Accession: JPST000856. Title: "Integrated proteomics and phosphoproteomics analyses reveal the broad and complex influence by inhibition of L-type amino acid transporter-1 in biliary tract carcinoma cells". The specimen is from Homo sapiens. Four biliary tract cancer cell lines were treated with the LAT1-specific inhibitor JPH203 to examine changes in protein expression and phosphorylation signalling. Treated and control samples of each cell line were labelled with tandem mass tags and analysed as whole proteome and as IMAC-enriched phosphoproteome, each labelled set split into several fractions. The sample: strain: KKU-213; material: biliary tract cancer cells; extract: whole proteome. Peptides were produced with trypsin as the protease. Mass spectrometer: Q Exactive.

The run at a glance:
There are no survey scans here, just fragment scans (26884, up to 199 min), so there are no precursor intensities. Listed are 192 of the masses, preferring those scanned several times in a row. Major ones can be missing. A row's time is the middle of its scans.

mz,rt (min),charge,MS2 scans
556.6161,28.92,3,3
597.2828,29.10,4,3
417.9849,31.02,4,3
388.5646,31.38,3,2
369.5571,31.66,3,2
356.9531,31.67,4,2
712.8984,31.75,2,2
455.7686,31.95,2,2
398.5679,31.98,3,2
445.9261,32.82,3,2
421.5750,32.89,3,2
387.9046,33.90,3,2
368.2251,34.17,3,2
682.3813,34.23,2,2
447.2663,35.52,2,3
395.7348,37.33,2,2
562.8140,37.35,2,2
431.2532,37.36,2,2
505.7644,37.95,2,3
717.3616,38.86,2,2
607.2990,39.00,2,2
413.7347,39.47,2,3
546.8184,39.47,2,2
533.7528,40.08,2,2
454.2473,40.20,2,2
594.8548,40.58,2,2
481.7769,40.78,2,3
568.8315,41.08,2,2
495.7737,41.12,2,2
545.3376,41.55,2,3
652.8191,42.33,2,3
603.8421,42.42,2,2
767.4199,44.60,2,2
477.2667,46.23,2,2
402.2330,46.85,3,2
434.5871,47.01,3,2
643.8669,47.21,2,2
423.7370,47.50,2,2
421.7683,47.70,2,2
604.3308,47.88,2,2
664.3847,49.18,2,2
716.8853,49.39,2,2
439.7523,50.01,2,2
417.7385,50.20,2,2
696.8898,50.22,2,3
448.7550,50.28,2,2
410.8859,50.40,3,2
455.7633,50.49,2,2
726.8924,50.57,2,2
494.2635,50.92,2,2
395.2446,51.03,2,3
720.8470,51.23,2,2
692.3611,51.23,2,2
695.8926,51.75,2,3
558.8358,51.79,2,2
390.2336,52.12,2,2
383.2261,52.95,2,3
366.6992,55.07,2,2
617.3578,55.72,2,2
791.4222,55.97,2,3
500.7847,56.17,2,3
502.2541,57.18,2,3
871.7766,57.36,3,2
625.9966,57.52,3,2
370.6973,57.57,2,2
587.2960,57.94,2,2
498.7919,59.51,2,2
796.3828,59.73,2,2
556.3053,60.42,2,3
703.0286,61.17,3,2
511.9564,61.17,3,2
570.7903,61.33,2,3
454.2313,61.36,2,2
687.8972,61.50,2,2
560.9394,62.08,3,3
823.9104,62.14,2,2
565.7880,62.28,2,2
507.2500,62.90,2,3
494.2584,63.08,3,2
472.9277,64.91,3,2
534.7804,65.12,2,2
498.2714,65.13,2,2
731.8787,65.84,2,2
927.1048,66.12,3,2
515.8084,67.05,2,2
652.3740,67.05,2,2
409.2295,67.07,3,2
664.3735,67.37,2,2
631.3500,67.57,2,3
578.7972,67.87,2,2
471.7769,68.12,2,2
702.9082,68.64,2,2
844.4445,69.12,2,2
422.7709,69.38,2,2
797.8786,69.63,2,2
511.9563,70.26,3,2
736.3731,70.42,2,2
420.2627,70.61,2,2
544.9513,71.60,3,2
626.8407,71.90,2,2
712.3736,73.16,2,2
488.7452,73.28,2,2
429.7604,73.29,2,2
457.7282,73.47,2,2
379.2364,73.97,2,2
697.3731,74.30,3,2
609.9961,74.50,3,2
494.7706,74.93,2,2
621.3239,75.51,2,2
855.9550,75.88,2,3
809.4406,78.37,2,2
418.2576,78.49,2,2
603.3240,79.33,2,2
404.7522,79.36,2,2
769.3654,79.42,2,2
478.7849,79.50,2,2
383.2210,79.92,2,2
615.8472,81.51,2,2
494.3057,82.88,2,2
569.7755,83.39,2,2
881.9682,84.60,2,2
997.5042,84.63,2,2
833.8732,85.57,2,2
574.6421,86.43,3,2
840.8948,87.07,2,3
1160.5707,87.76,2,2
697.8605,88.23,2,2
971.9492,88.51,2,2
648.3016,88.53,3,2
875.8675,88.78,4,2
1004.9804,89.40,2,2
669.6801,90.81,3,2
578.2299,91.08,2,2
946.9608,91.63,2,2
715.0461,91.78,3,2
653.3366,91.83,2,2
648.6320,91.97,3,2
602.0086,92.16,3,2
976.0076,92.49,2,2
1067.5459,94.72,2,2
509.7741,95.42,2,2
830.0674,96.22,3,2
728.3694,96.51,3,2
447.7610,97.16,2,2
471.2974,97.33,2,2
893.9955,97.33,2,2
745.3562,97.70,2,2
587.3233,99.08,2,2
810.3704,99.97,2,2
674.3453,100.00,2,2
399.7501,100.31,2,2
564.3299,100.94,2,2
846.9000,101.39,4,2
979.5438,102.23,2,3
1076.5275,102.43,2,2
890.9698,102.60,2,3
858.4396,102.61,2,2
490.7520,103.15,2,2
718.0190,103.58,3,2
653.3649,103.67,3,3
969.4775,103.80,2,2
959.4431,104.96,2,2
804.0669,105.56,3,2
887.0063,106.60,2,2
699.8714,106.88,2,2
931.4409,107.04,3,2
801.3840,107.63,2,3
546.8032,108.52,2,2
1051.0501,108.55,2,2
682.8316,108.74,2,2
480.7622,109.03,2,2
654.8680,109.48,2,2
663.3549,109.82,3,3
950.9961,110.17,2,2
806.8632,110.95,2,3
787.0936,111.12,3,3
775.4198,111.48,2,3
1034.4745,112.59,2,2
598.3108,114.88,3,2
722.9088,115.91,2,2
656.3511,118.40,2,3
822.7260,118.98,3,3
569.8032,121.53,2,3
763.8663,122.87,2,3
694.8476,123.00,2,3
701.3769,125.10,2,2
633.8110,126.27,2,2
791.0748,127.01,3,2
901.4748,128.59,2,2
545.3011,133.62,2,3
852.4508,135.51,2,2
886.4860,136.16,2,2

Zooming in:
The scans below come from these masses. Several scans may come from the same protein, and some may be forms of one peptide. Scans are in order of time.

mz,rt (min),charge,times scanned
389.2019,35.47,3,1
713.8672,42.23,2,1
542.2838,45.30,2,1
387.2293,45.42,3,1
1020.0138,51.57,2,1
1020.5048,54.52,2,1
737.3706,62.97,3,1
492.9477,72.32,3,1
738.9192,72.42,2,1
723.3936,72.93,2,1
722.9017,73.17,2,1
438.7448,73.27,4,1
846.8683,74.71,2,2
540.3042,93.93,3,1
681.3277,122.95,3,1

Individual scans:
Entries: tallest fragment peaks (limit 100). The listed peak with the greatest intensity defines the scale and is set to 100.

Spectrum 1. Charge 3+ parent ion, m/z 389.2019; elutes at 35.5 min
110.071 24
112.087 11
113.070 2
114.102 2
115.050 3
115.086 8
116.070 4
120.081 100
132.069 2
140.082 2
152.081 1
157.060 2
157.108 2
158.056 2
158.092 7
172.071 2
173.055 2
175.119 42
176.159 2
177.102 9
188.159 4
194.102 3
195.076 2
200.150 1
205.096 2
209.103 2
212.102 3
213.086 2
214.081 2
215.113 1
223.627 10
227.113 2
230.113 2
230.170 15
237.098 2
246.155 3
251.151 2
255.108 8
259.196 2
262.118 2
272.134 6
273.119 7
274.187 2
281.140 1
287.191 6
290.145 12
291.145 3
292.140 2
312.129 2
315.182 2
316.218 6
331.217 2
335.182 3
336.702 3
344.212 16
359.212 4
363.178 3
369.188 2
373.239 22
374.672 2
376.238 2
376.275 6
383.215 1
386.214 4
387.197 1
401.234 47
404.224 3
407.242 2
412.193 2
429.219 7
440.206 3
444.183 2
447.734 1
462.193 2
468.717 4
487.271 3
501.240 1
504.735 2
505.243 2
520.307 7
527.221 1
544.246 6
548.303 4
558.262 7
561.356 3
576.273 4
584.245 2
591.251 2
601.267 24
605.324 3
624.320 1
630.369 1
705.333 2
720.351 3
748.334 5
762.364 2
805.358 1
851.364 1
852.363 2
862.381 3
Likeliest peptide: [+229.1629]-GGGFGDRDR, firm
What each peak is:
112.087 → immonium R-NH3
115.050 → internal-GG
120.081 → immonium F
157.108 → y1-H2O
158.092 → y1-NH3
173.055 → internal-GD
175.119 → y1
177.102 → internal-GF-CO
205.096 → internal-GF
215.113 → y3-NH3++
223.627 → y3++
230.170 → whole tag
259.196 → a1
262.118 → internal-GGF
272.134 → y2-H2O
273.119 → y2-NH3
281.140 → y4++
287.191 → b1
290.145 → y2
316.218 → a2
344.212 → b2
373.239 → a3
374.672 → y6-NH3++
401.234 → b3
429.219 → y3-NH3
440.206 → y8++
444.183 → internal-GDRD
520.307 → a4
544.246 → y4-NH3
548.303 → b4
601.267 → y5-NH3
605.324 → b5
720.351 → b6
748.334 → y6-NH3
805.358 → y7-NH3
862.381 → y8-NH3

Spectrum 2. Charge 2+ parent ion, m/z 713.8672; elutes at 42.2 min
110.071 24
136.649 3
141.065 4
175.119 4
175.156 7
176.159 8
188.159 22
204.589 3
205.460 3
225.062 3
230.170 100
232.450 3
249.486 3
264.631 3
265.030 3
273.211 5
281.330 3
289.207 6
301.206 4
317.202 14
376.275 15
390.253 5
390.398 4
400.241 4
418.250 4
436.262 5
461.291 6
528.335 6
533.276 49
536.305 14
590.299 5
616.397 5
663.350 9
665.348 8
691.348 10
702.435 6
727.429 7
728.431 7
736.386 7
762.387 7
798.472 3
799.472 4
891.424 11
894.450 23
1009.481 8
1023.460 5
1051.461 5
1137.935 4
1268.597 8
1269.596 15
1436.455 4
Likeliest peptide: [+229.1629]-STN[+0.9840]GTAEC[+57.0215]K[+229.1629], firm
What each peak is:
230.170 → whole tag
289.207 → a1
317.202 → b1
376.275 → y1
390.253 → a2
400.241 → b2-H2O
418.250 → b2
533.276 → b3
536.305 → y2
590.299 → b4
663.350 → a5
665.348 → y3
691.348 → b5
736.386 → y4
762.387 → b6
891.424 → b7
894.450 → y6
1009.481 → y7
1023.460 → a8
1051.461 → b8

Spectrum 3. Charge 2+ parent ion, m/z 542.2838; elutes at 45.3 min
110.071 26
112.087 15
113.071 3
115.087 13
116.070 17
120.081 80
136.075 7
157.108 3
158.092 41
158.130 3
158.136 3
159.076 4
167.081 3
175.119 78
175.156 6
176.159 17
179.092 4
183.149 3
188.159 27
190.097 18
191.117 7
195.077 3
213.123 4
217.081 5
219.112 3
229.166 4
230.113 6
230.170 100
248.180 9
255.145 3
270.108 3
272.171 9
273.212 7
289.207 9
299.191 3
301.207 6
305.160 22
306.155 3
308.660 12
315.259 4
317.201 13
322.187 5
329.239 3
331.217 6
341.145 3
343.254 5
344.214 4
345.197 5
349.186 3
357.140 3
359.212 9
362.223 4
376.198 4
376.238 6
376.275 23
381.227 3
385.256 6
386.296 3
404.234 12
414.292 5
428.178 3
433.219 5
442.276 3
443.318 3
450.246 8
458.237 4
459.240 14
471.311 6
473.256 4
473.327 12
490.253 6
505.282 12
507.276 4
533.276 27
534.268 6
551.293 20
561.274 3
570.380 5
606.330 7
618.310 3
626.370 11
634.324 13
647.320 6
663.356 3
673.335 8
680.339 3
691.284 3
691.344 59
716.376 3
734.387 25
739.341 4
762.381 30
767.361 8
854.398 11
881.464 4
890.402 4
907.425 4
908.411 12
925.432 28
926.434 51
Likeliest peptide: [+229.1629]-SSETGAFR, firm
What each peak is:
112.087 → immonium R-NH3
120.081 → immonium F
157.108 → y1-H2O
158.092 → y1-NH3
159.076 → internal-TG
175.119 → y1
191.117 → internal-AF-CO
217.081 → internal-SE
219.112 → internal-AF
230.113 → internal-TGA
230.170 → whole tag
289.207 → a1
305.160 → y2-NH3
317.201 → b1
322.187 → y2
376.198 → y3-NH3
376.238 → a2
404.234 → b2
433.219 → y4-NH3
450.246 → y4
505.282 → a3
533.276 → b3
534.268 → y5-NH3
551.293 → y5
606.330 → a4
634.324 → b4
673.335 → b5-H2O
680.339 → y6
691.344 → b5
734.387 → a6
762.381 → b6
767.361 → y7

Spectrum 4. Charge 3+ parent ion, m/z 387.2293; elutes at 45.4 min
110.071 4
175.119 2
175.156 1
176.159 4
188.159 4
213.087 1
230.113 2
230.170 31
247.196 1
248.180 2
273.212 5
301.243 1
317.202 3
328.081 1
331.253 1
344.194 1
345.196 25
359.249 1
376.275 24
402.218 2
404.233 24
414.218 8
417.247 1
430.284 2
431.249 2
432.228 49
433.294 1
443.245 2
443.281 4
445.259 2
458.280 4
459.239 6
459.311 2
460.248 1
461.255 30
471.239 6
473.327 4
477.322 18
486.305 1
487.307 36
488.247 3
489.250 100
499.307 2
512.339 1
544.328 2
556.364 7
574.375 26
Likeliest peptide: [+229.1629]-DSGPPTK[+229.1629], firm
What each peak is:
230.170 → whole tag
317.202 → a1
345.196 → b1
359.249 → y1-NH3
376.275 → y1
404.233 → a2
414.218 → b2-H2O
432.228 → b2
459.311 → y2-H2O
461.255 → a3
471.239 → b3-H2O
477.322 → y2
489.250 → b3
556.364 → y3-H2O
574.375 → y3

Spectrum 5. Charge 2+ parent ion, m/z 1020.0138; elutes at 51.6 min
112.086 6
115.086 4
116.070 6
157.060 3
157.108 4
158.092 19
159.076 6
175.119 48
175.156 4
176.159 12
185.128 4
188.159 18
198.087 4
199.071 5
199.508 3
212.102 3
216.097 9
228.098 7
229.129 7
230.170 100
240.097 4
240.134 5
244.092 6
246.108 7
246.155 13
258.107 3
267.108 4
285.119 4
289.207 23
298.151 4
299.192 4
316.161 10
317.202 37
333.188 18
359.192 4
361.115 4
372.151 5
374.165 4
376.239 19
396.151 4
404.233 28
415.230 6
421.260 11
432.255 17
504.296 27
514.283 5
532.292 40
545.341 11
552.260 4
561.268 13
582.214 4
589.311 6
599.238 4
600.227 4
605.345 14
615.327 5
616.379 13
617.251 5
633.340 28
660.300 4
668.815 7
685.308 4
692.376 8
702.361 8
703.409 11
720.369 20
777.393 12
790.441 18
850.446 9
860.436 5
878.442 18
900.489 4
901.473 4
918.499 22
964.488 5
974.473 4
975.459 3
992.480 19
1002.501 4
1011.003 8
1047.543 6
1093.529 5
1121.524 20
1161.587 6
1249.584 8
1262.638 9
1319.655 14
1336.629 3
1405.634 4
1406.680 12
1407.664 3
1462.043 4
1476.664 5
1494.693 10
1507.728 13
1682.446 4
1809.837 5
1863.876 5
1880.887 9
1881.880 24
Likeliest peptide: [+229.1629]-SSQTSGTNEQSSAIVSAR, firm
What each peak is:
112.086 → immonium R-NH3
157.108 → y1-H2O
158.092 → y1-NH3
159.076 → internal-GT
175.119 → y1
185.128 → internal-AI
198.087 → internal-SQ-H2O
216.097 → internal-SQ
228.098 → internal-TSG-H2O
229.129 → y2-NH3
230.170 → whole tag
240.097 → internal-EQ-H2O
244.092 → internal-NE
246.108 → internal-TSG
246.155 → y2
258.107 → internal-EQ
289.207 → a1
316.161 → y3-NH3
317.202 → b1
333.188 → y3
359.192 → internal-SSAI
372.151 → internal-NEQ
374.165 → internal-QTSG
376.239 → a2
404.233 → b2
415.230 → y4-NH3
432.255 → y4
504.296 → a3
514.283 → b3-H2O
532.292 → b3
545.341 → y5
605.345 → a4
615.327 → b4-H2O
616.379 → y6
633.340 → b4
692.376 → a5
702.361 → b5-H2O
703.409 → y7
720.369 → b5
777.393 → b6
790.441 → y8
850.446 → a7
860.436 → b7-H2O
878.442 → b7
900.489 → y9-H2O
901.473 → y9-NH3
918.499 → y9
964.488 → a8
974.473 → b8-H2O
975.459 → b8-NH3
992.480 → b8
1011.003 → precursor-H2O++
1047.543 → y10
1093.529 → a9
1121.524 → b9
1161.587 → y11
1249.584 → b10
1262.638 → y12
1319.655 → y13
1405.634 → b12-H2O
1406.680 → y14
1476.664 → b13-H2O
1494.693 → b13
1507.728 → y15

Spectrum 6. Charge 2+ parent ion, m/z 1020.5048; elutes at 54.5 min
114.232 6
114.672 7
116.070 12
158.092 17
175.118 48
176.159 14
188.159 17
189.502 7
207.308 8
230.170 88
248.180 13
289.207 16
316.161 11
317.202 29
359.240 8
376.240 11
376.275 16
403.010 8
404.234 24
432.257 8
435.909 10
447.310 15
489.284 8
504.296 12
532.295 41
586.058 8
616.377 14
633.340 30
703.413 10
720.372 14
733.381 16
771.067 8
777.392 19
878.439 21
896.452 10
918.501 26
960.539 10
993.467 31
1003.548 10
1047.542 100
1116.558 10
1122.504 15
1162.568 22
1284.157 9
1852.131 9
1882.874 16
Relative to scan 5, this peptide measures about 0.98 Da heavier. Recurring here: that scan's b6, b7, y1, y4, y6, y7, y9 and y10. Shifted by that mass: that scan's b8 to 993.467, b9 to 1122.504, y11 to 1162.568.
Likeliest peptide: [+229.1629]-SSQTSGTN[+0.9840]EQSSAIVSAR, firm
What each peak is:
158.092 → y1-NH3
175.118 → y1
230.170 → whole tag
289.207 → a1
316.161 → y3-NH3
317.202 → b1
376.240 → a2
404.234 → b2
432.257 → y4
504.296 → a3
532.295 → b3
616.377 → y6
633.340 → b4
703.413 → y7
720.372 → b5
777.392 → b6
878.439 → b7
918.501 → y9
993.467 → b8
1047.542 → y10
1122.504 → b9
1162.568 → y11

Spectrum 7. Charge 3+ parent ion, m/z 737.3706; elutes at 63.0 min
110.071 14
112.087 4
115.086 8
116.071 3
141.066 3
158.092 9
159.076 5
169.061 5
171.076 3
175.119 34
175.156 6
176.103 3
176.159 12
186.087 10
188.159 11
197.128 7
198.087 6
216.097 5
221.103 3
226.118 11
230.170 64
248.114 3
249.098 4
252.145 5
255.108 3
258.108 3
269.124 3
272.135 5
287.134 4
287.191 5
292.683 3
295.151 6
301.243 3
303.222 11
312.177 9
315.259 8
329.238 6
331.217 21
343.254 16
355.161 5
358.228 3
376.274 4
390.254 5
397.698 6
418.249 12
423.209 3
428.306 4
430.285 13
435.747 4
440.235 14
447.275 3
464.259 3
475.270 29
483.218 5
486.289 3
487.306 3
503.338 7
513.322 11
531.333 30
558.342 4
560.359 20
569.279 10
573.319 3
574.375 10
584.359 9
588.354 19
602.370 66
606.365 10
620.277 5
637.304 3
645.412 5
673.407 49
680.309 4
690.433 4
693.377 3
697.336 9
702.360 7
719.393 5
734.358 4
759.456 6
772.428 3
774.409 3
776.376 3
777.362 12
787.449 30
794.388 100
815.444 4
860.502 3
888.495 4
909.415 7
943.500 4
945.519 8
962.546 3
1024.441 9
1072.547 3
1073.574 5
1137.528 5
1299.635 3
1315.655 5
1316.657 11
Likeliest peptide: [+229.1629]-LSTAANTGQIDDPQEQHR, firm
What each peak is:
110.071 → immonium H
112.087 → immonium R-NH3
141.066 → internal-TG-H2O
158.092 → y1-NH3
159.076 → internal-TG
175.119 → y1
186.087 → internal-AN
198.087 → internal-NT-H2O
216.097 → internal-NT
226.118 → internal-PQ
230.170 → whole tag
258.108 → internal-QE
269.124 → internal-ANT-H2O
287.134 → internal-ANT
295.151 → y2-NH3
312.177 → y2
315.259 → a1
343.254 → b1
355.161 → internal-PQE
397.698 → y6++
423.209 → y3-NH3
430.285 → b2
440.235 → y3
483.218 → internal-PQEQ
503.338 → a3
513.322 → b3-H2O
531.333 → b3
569.279 → y4
574.375 → a4
584.359 → b4-H2O
602.370 → b4
620.277 → internal-PQEQH
645.412 → a5
673.407 → b5
680.309 → y5-NH3
697.336 → y5
759.456 → a6
776.376 → y6-H2O
777.362 → y6-NH3
787.449 → b6
794.388 → y6
860.502 → a7
888.495 → b7
909.415 → y7
945.519 → b8
1024.441 → y8
1073.574 → b9
1137.528 → y9

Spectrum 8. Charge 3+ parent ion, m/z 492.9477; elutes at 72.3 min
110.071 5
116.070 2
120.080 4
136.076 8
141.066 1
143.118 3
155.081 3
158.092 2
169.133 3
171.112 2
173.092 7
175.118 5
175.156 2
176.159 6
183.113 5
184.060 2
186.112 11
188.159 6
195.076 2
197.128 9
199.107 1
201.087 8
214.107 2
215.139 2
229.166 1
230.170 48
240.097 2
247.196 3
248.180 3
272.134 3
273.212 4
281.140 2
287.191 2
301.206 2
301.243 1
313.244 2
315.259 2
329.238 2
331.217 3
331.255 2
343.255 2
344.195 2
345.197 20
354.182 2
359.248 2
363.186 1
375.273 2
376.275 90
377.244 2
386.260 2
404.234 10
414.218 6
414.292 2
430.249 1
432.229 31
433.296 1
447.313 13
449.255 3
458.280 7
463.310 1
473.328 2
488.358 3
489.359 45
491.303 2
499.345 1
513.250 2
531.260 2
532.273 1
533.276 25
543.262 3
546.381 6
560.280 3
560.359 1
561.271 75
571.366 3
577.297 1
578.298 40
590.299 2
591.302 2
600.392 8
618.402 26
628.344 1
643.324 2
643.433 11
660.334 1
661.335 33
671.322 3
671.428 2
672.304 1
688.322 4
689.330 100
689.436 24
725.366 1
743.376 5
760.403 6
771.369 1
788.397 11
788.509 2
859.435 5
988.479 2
Likeliest peptide: [+229.1629]-DSEQVAELK[+229.1629], firm
What each peak is:
143.118 → internal-VA-CO
171.112 → internal-VA
173.092 → internal-AE-CO
201.087 → internal-AE
230.170 → whole tag
345.197 → b1
359.248 → y1-NH3
376.275 → y1
404.234 → a2
414.218 → b2-H2O
432.229 → b2
489.359 → y2
533.276 → a3
543.262 → b3-H2O
561.271 → b3
600.392 → y3-H2O
618.402 → y3
661.335 → a4
671.322 → b4-H2O
671.428 → y4-H2O
672.304 → b4-NH3
689.330 → b4
689.436 → y4
760.403 → a5
771.369 → b5-NH3
788.397 → b5
788.509 → y5
859.435 → b6
988.479 → b7

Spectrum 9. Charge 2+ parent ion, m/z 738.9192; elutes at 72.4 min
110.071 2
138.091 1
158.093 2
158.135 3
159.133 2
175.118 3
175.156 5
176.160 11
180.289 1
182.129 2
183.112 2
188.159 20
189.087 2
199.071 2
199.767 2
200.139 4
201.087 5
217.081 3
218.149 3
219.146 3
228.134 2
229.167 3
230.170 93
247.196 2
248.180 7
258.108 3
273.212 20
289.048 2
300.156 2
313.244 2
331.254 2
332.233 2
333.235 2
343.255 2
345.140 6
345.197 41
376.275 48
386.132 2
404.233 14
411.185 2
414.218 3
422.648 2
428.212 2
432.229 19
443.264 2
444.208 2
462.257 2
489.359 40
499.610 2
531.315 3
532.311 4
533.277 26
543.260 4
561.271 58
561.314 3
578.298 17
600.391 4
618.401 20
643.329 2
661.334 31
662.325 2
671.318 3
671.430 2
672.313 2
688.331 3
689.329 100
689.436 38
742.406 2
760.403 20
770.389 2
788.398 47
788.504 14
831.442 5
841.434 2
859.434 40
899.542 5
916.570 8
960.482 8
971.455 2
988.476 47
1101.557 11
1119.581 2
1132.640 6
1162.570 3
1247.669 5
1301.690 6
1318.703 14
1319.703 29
Same neutral mass as scan 8, at another charge and at about the same time. Recurring here: scan 8's b5, b6, b7, y1, y2, y3, y4 and y5.
Likeliest peptide: [+229.1629]-DSEQVAELK[+229.1629], firm
What each peak is:
189.087 → internal-SE-CO
199.071 → internal-SE-H2O
200.139 → internal-QV-CO
201.087 → internal-AE
217.081 → internal-SE
228.134 → internal-QV
230.170 → whole tag
258.108 → internal-EQ
300.156 → internal-VAE
345.140 → internal-SEQ
345.197 → b1
376.275 → y1
404.233 → a2
414.218 → b2-H2O
428.212 → internal-EQVA
432.229 → b2
444.208 → internal-SEQV
489.359 → y2
533.277 → a3
543.260 → b3-H2O
561.271 → b3
600.391 → y3-H2O
618.401 → y3
661.334 → a4
671.318 → b4-H2O
671.430 → y4-H2O
689.329 → b4
689.436 → y4
760.403 → a5
770.389 → b5-H2O
788.398 → b5
788.504 → y5
831.442 → a6
859.434 → b6
899.542 → y6-NH3
916.570 → y6
960.482 → a7
971.455 → b7-NH3
988.476 → b7
1101.557 → b8
1132.640 → y8

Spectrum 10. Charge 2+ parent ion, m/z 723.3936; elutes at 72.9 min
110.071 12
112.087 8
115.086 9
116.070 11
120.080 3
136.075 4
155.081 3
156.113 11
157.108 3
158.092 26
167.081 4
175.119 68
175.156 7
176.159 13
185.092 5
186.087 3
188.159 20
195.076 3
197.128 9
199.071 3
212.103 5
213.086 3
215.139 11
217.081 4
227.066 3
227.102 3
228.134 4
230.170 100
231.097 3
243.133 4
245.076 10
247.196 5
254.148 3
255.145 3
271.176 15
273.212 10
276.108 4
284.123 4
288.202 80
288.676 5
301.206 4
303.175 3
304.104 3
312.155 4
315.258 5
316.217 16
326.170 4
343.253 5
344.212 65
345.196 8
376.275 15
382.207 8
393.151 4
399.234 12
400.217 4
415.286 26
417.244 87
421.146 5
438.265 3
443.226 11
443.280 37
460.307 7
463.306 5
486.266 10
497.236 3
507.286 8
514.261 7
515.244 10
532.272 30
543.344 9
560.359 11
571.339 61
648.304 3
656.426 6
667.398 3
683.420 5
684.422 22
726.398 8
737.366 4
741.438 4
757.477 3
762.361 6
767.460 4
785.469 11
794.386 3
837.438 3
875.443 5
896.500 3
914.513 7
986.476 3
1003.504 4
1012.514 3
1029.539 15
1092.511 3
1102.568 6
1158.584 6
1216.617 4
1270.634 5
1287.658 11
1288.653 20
Likeliest peptide: [+229.1629]-NVQLTEN[+0.9840]EIR, firm
What each peak is:
112.087 → immonium R-NH3
157.108 → y1-H2O
158.092 → y1-NH3
175.119 → y1
197.128 → internal-LT-H2O
213.086 → internal-TE-H2O
215.139 → internal-LT
217.081 → internal-EN[+0.9840]-CO
227.066 → internal-EN[+0.9840]-H2O
228.134 → internal-VQ
230.170 → whole tag
231.097 → internal-TE
243.133 → internal-EI
245.076 → internal-EN[+0.9840]
271.176 → y2-NH3
288.202 → y2
316.217 → a1
344.212 → b1
399.234 → y3-H2O
400.217 → y3-NH3
415.286 → a2
417.244 → y3
443.280 → b2
514.261 → y4-H2O
515.244 → y4-NH3
532.272 → y4
543.344 → a3
571.339 → b3
656.426 → a4
667.398 → b4-NH3
684.422 → b4
757.477 → a5
762.361 → y6
767.460 → b5-H2O
785.469 → b5
875.443 → y7
896.500 → b6-H2O
914.513 → b6
986.476 → y8-NH3
1003.504 → y8
1012.514 → b7-NH3
1029.539 → b7
1102.568 → y9
1158.584 → b8

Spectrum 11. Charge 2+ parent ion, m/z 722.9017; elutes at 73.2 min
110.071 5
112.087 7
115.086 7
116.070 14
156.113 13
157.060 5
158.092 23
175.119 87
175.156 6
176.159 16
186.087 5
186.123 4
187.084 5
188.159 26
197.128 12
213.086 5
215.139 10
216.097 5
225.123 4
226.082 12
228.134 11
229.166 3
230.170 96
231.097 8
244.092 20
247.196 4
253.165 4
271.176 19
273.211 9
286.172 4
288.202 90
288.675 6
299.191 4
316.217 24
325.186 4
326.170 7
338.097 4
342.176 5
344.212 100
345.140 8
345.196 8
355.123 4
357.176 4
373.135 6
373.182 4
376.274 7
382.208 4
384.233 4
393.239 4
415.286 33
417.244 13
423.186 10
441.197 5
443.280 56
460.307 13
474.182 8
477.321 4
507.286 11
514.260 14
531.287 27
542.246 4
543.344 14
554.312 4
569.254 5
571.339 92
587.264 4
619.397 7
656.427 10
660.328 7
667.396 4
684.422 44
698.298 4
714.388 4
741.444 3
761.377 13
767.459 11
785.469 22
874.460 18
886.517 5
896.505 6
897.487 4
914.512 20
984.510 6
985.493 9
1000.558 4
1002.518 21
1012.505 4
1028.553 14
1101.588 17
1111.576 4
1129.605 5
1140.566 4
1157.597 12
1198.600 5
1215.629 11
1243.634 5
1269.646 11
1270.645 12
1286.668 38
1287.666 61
Relative to scan 10, this peptide measures about 0.98 Da lighter. The peaks in common include scan 10's b2, b3, b4, b5, b6, y1, y2 and y3. Moved by the same mass: scan 10's b7 to 1028.553, b8 to 1157.597, y4 to 531.287, y6 to 761.377, y7 to 874.460.
Likeliest peptide: [+229.1629]-NVQLTENEIR, firm
What each peak is:
112.087 → immonium R-NH3
158.092 → y1-NH3
175.119 → y1
197.128 → internal-LT-H2O
213.086 → internal-TE-H2O
215.139 → internal-LT
216.097 → internal-EN-CO
226.082 → internal-EN-H2O
228.134 → internal-VQ
230.170 → whole tag
231.097 → internal-TE
244.092 → internal-EN
271.176 → y2-NH3
288.202 → y2
316.217 → a1
344.212 → b1
345.140 → internal-TEN
355.123 → internal-ENE-H2O
357.176 → internal-NEI
373.135 → internal-ENE
415.286 → a2
417.244 → y3
443.280 → b2
474.182 → internal-TENE
514.260 → y4-NH3
531.287 → y4
543.344 → a3
554.312 → b3-NH3
571.339 → b3
656.427 → a4
660.328 → y5
667.396 → b4-NH3
684.422 → b4
714.388 → precursor-NH3++
761.377 → y6
767.459 → b5-H2O
785.469 → b5
874.460 → y7
886.517 → a6
896.505 → b6-H2O
897.487 → b6-NH3
914.512 → b6
984.510 → y8-H2O
985.493 → y8-NH3
1000.558 → a7
1002.518 → y8
1028.553 → b7
1101.588 → y9
1129.605 → a8
1140.566 → b8-NH3
1157.597 → b8

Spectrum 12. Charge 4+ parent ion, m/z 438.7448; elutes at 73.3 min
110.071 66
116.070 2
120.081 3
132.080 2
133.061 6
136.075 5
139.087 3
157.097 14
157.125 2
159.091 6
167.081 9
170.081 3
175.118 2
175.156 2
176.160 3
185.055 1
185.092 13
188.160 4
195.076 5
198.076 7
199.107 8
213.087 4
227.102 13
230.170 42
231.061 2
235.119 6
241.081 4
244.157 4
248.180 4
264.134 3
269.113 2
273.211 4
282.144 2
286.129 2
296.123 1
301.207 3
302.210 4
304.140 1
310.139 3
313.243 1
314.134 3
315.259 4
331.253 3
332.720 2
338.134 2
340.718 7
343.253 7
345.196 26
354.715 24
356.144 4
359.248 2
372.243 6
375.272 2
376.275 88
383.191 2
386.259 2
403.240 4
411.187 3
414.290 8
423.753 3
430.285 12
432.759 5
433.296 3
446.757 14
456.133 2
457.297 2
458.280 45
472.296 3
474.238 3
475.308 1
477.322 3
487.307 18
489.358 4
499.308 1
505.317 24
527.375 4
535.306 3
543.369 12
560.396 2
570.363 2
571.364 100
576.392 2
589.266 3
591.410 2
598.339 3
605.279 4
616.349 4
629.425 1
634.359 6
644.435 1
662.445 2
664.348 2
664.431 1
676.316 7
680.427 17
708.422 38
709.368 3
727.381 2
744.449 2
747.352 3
Likeliest peptide: [+229.1629]-DLLHPSPEEEK[+229.1629], firm
What each peak is:
110.071 → immonium H
157.097 → internal-PS-CO
167.081 → internal-PS-H2O
185.092 → internal-PS
199.107 → internal-PE-CO
227.102 → internal-PE
230.170 → whole tag
235.119 → internal-HP
244.157 → y2-H2O++
264.134 → internal-PSP-H2O
282.144 → internal-PSP
296.123 → internal-SPE-H2O
314.134 → internal-SPE
338.134 → internal-PEE-H2O
345.196 → b1
354.715 → b4++
356.144 → internal-PEE
359.248 → y1-NH3
376.275 → y1
403.240 → b5++
411.187 → internal-PSPE
430.285 → a2
446.757 → b6++
458.280 → b2
487.307 → y2-H2O
505.317 → y2
543.369 → a3
571.364 → b3
616.349 → y3-H2O
634.359 → y3
680.427 → a4
708.422 → b4

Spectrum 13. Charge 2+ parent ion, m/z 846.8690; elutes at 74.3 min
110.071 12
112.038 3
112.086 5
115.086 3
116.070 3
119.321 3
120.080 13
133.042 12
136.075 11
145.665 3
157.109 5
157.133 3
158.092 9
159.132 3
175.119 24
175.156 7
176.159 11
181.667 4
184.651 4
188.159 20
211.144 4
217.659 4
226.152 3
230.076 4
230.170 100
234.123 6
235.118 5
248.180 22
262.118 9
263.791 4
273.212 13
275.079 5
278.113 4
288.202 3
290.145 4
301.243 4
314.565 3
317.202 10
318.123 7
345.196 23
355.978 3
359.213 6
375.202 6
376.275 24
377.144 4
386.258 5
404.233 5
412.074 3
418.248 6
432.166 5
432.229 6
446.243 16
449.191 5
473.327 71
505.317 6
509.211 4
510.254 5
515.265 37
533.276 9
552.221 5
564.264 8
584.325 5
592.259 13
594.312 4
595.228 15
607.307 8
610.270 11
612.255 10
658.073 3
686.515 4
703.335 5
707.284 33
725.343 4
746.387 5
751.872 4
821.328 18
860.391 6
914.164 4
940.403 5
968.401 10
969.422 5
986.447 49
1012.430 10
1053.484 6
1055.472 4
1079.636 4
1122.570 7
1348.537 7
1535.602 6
Likeliest peptide: [+229.1629]-N[+0.9840]SC[+57.0215]N[+0.9840]NFIYGGC[+57.0215]R, firm
What each peak is:
112.086 → immonium R-NH3
120.080 → immonium F
133.042 → immonium C(cam)
136.075 → immonium Y
157.109 → y1-H2O
158.092 → y1-NH3
175.119 → y1
230.170 → whole tag
275.079 → internal-GGC[+57.0215]
278.113 → internal-YGG
317.202 → a1
318.123 → y2-NH3
345.196 → b1
375.202 → internal-NFI
377.144 → internal-N[+0.9840]NF
404.233 → a2
432.166 → y4-NH3
432.229 → b2
449.191 → y4
564.264 → a3
592.259 → b3
595.228 → y5-NH3
612.255 → y5
707.284 → b4
725.343 → y6
821.328 → b5
940.403 → a6
968.401 → b6
969.422 → y8-NH3
986.447 → y8
1348.537 → y11

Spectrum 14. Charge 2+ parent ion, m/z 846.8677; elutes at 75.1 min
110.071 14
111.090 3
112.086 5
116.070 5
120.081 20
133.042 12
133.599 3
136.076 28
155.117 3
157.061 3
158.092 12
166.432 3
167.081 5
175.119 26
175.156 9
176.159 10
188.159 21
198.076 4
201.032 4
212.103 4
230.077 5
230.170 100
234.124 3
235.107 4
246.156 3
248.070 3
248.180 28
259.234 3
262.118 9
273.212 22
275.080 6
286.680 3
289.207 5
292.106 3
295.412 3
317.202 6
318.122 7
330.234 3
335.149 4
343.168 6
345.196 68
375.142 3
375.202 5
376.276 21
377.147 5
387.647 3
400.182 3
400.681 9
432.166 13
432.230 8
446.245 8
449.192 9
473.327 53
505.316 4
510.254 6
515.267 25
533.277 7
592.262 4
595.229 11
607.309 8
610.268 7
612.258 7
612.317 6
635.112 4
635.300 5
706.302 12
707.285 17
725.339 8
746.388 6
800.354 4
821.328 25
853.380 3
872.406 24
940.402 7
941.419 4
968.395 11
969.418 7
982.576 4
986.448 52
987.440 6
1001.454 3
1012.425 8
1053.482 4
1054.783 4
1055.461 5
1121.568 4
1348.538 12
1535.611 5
The same precursor as scan 13. Shared peaks include that scan's b5, b6, y1, y4, y5, y6, y8 and y11.
Likeliest peptide: [+229.1629]-N[+0.9840]SC[+57.0215]N[+0.9840]NFIYGGC[+57.0215]R, firm
What each peak is:
112.086 → immonium R-NH3
120.081 → immonium F
133.042 → immonium C(cam)
136.076 → immonium Y
158.092 → y1-NH3
175.119 → y1
230.170 → whole tag
275.080 → internal-GGC[+57.0215]
317.202 → a1
318.122 → y2-NH3
335.149 → y2
345.196 → b1
375.142 → y3-NH3
375.202 → internal-NFI
377.147 → internal-N[+0.9840]NF
432.166 → y4-NH3
432.230 → b2
449.192 → y4
592.262 → b3
595.229 → y5-NH3
612.258 → y5
707.285 → b4
725.339 → y6
821.328 → b5
872.406 → y7
940.402 → a6
968.395 → b6
969.418 → y8-NH3
986.448 → y8
1348.538 → y11

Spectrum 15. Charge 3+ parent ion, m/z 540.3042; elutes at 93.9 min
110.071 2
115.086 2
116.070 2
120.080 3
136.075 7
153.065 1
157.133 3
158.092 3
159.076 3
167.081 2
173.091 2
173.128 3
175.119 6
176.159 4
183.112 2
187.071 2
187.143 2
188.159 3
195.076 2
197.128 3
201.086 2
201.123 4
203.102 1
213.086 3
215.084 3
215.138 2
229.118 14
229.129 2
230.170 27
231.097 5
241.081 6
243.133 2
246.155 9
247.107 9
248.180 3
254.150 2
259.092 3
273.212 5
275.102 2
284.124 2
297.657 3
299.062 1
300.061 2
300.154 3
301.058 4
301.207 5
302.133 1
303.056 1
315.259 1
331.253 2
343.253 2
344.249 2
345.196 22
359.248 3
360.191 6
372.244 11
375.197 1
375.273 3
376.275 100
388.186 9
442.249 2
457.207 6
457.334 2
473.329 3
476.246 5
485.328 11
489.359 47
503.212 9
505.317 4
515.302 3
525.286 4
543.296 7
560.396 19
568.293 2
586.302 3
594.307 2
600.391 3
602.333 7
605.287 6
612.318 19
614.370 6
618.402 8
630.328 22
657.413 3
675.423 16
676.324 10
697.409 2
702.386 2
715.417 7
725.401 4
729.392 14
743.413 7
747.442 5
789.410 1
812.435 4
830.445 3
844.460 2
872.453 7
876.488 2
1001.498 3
Likeliest peptide: [+229.1629]-DPTSLEEEIK[+229.1629], firm
What each peak is:
173.128 → internal-SL-CO
183.112 → internal-SL-H2O
201.123 → internal-SL
215.138 → internal-LE-CO
230.170 → whole tag
231.097 → internal-EE-CO
241.081 → internal-EE-H2O
243.133 → internal-LE
259.092 → internal-EE
345.196 → b1
359.248 → y1-NH3
376.275 → y1
442.249 → b2
489.359 → y2
515.302 → a3
525.286 → b3-H2O
543.296 → b3
600.391 → y3-H2O
602.333 → a4
612.318 → b4-H2O
618.402 → y3
630.328 → b4
715.417 → a5
725.401 → b5-H2O
743.413 → b5
747.442 → y4
844.460 → a6
872.453 → b6
876.488 → y5
1001.498 → b7

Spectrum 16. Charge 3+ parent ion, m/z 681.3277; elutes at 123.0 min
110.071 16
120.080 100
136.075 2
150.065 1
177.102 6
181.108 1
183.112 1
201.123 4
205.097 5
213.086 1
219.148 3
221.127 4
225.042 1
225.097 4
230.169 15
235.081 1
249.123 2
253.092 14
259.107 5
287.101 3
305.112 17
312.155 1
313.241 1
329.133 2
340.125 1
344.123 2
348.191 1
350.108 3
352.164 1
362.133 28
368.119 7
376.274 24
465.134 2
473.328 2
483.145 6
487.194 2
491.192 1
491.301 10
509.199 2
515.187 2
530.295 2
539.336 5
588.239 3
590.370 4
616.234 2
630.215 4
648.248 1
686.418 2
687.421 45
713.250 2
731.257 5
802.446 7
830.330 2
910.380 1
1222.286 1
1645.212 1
Likeliest peptide: unassigned

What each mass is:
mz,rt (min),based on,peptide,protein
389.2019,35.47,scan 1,[+229.1629]-GGGFGDRDR,DDX17
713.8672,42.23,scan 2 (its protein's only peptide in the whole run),[+229.1629]-STN[+0.9840]GTAEC[+57.0215]K[+229.1629],ARID2 (rests on one peptide)
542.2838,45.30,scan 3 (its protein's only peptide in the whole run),[+229.1629]-SSETGAFR,UIMC1 (rests on one peptide)
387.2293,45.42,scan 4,[+229.1629]-DSGPPTK[+229.1629],NUCKS1
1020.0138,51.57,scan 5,[+229.1629]-SSQTSGTNEQSSAIVSAR,USO1
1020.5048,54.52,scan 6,[+229.1629]-SSQTSGTN[+0.9840]EQSSAIVSAR,USO1
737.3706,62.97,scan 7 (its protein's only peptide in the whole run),[+229.1629]-LSTAANTGQIDDPQEQHR,SLC41A3 (rests on one peptide)
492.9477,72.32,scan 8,[+229.1629]-DSEQVAELK[+229.1629],USO1
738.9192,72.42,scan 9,[+229.1629]-DSEQVAELK[+229.1629],USO1
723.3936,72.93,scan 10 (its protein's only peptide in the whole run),[+229.1629]-NVQLTEN[+0.9840]EIR,PPP1CA (rests on one peptide)
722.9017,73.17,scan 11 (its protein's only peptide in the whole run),[+229.1629]-NVQLTENEIR,PPP1CA (rests on one peptide)
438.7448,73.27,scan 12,[+229.1629]-DLLHPSPEEEK[+229.1629],RPS27
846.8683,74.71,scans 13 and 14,[+229.1629]-N[+0.9840]SC[+57.0215]N[+0.9840]NFIYGGC[+57.0215]R,SPINT2
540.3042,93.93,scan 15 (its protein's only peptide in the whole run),[+229.1629]-DPTSLEEEIK[+229.1629],GPAT4 (rests on one peptide)
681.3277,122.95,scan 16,unknown,-

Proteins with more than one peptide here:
- Scans 5, 6, 8 and 9: 2 peptides of General vesicular transport factor p115 (USO1, O60763). These scans cover residues 765-791 of its 962 residues.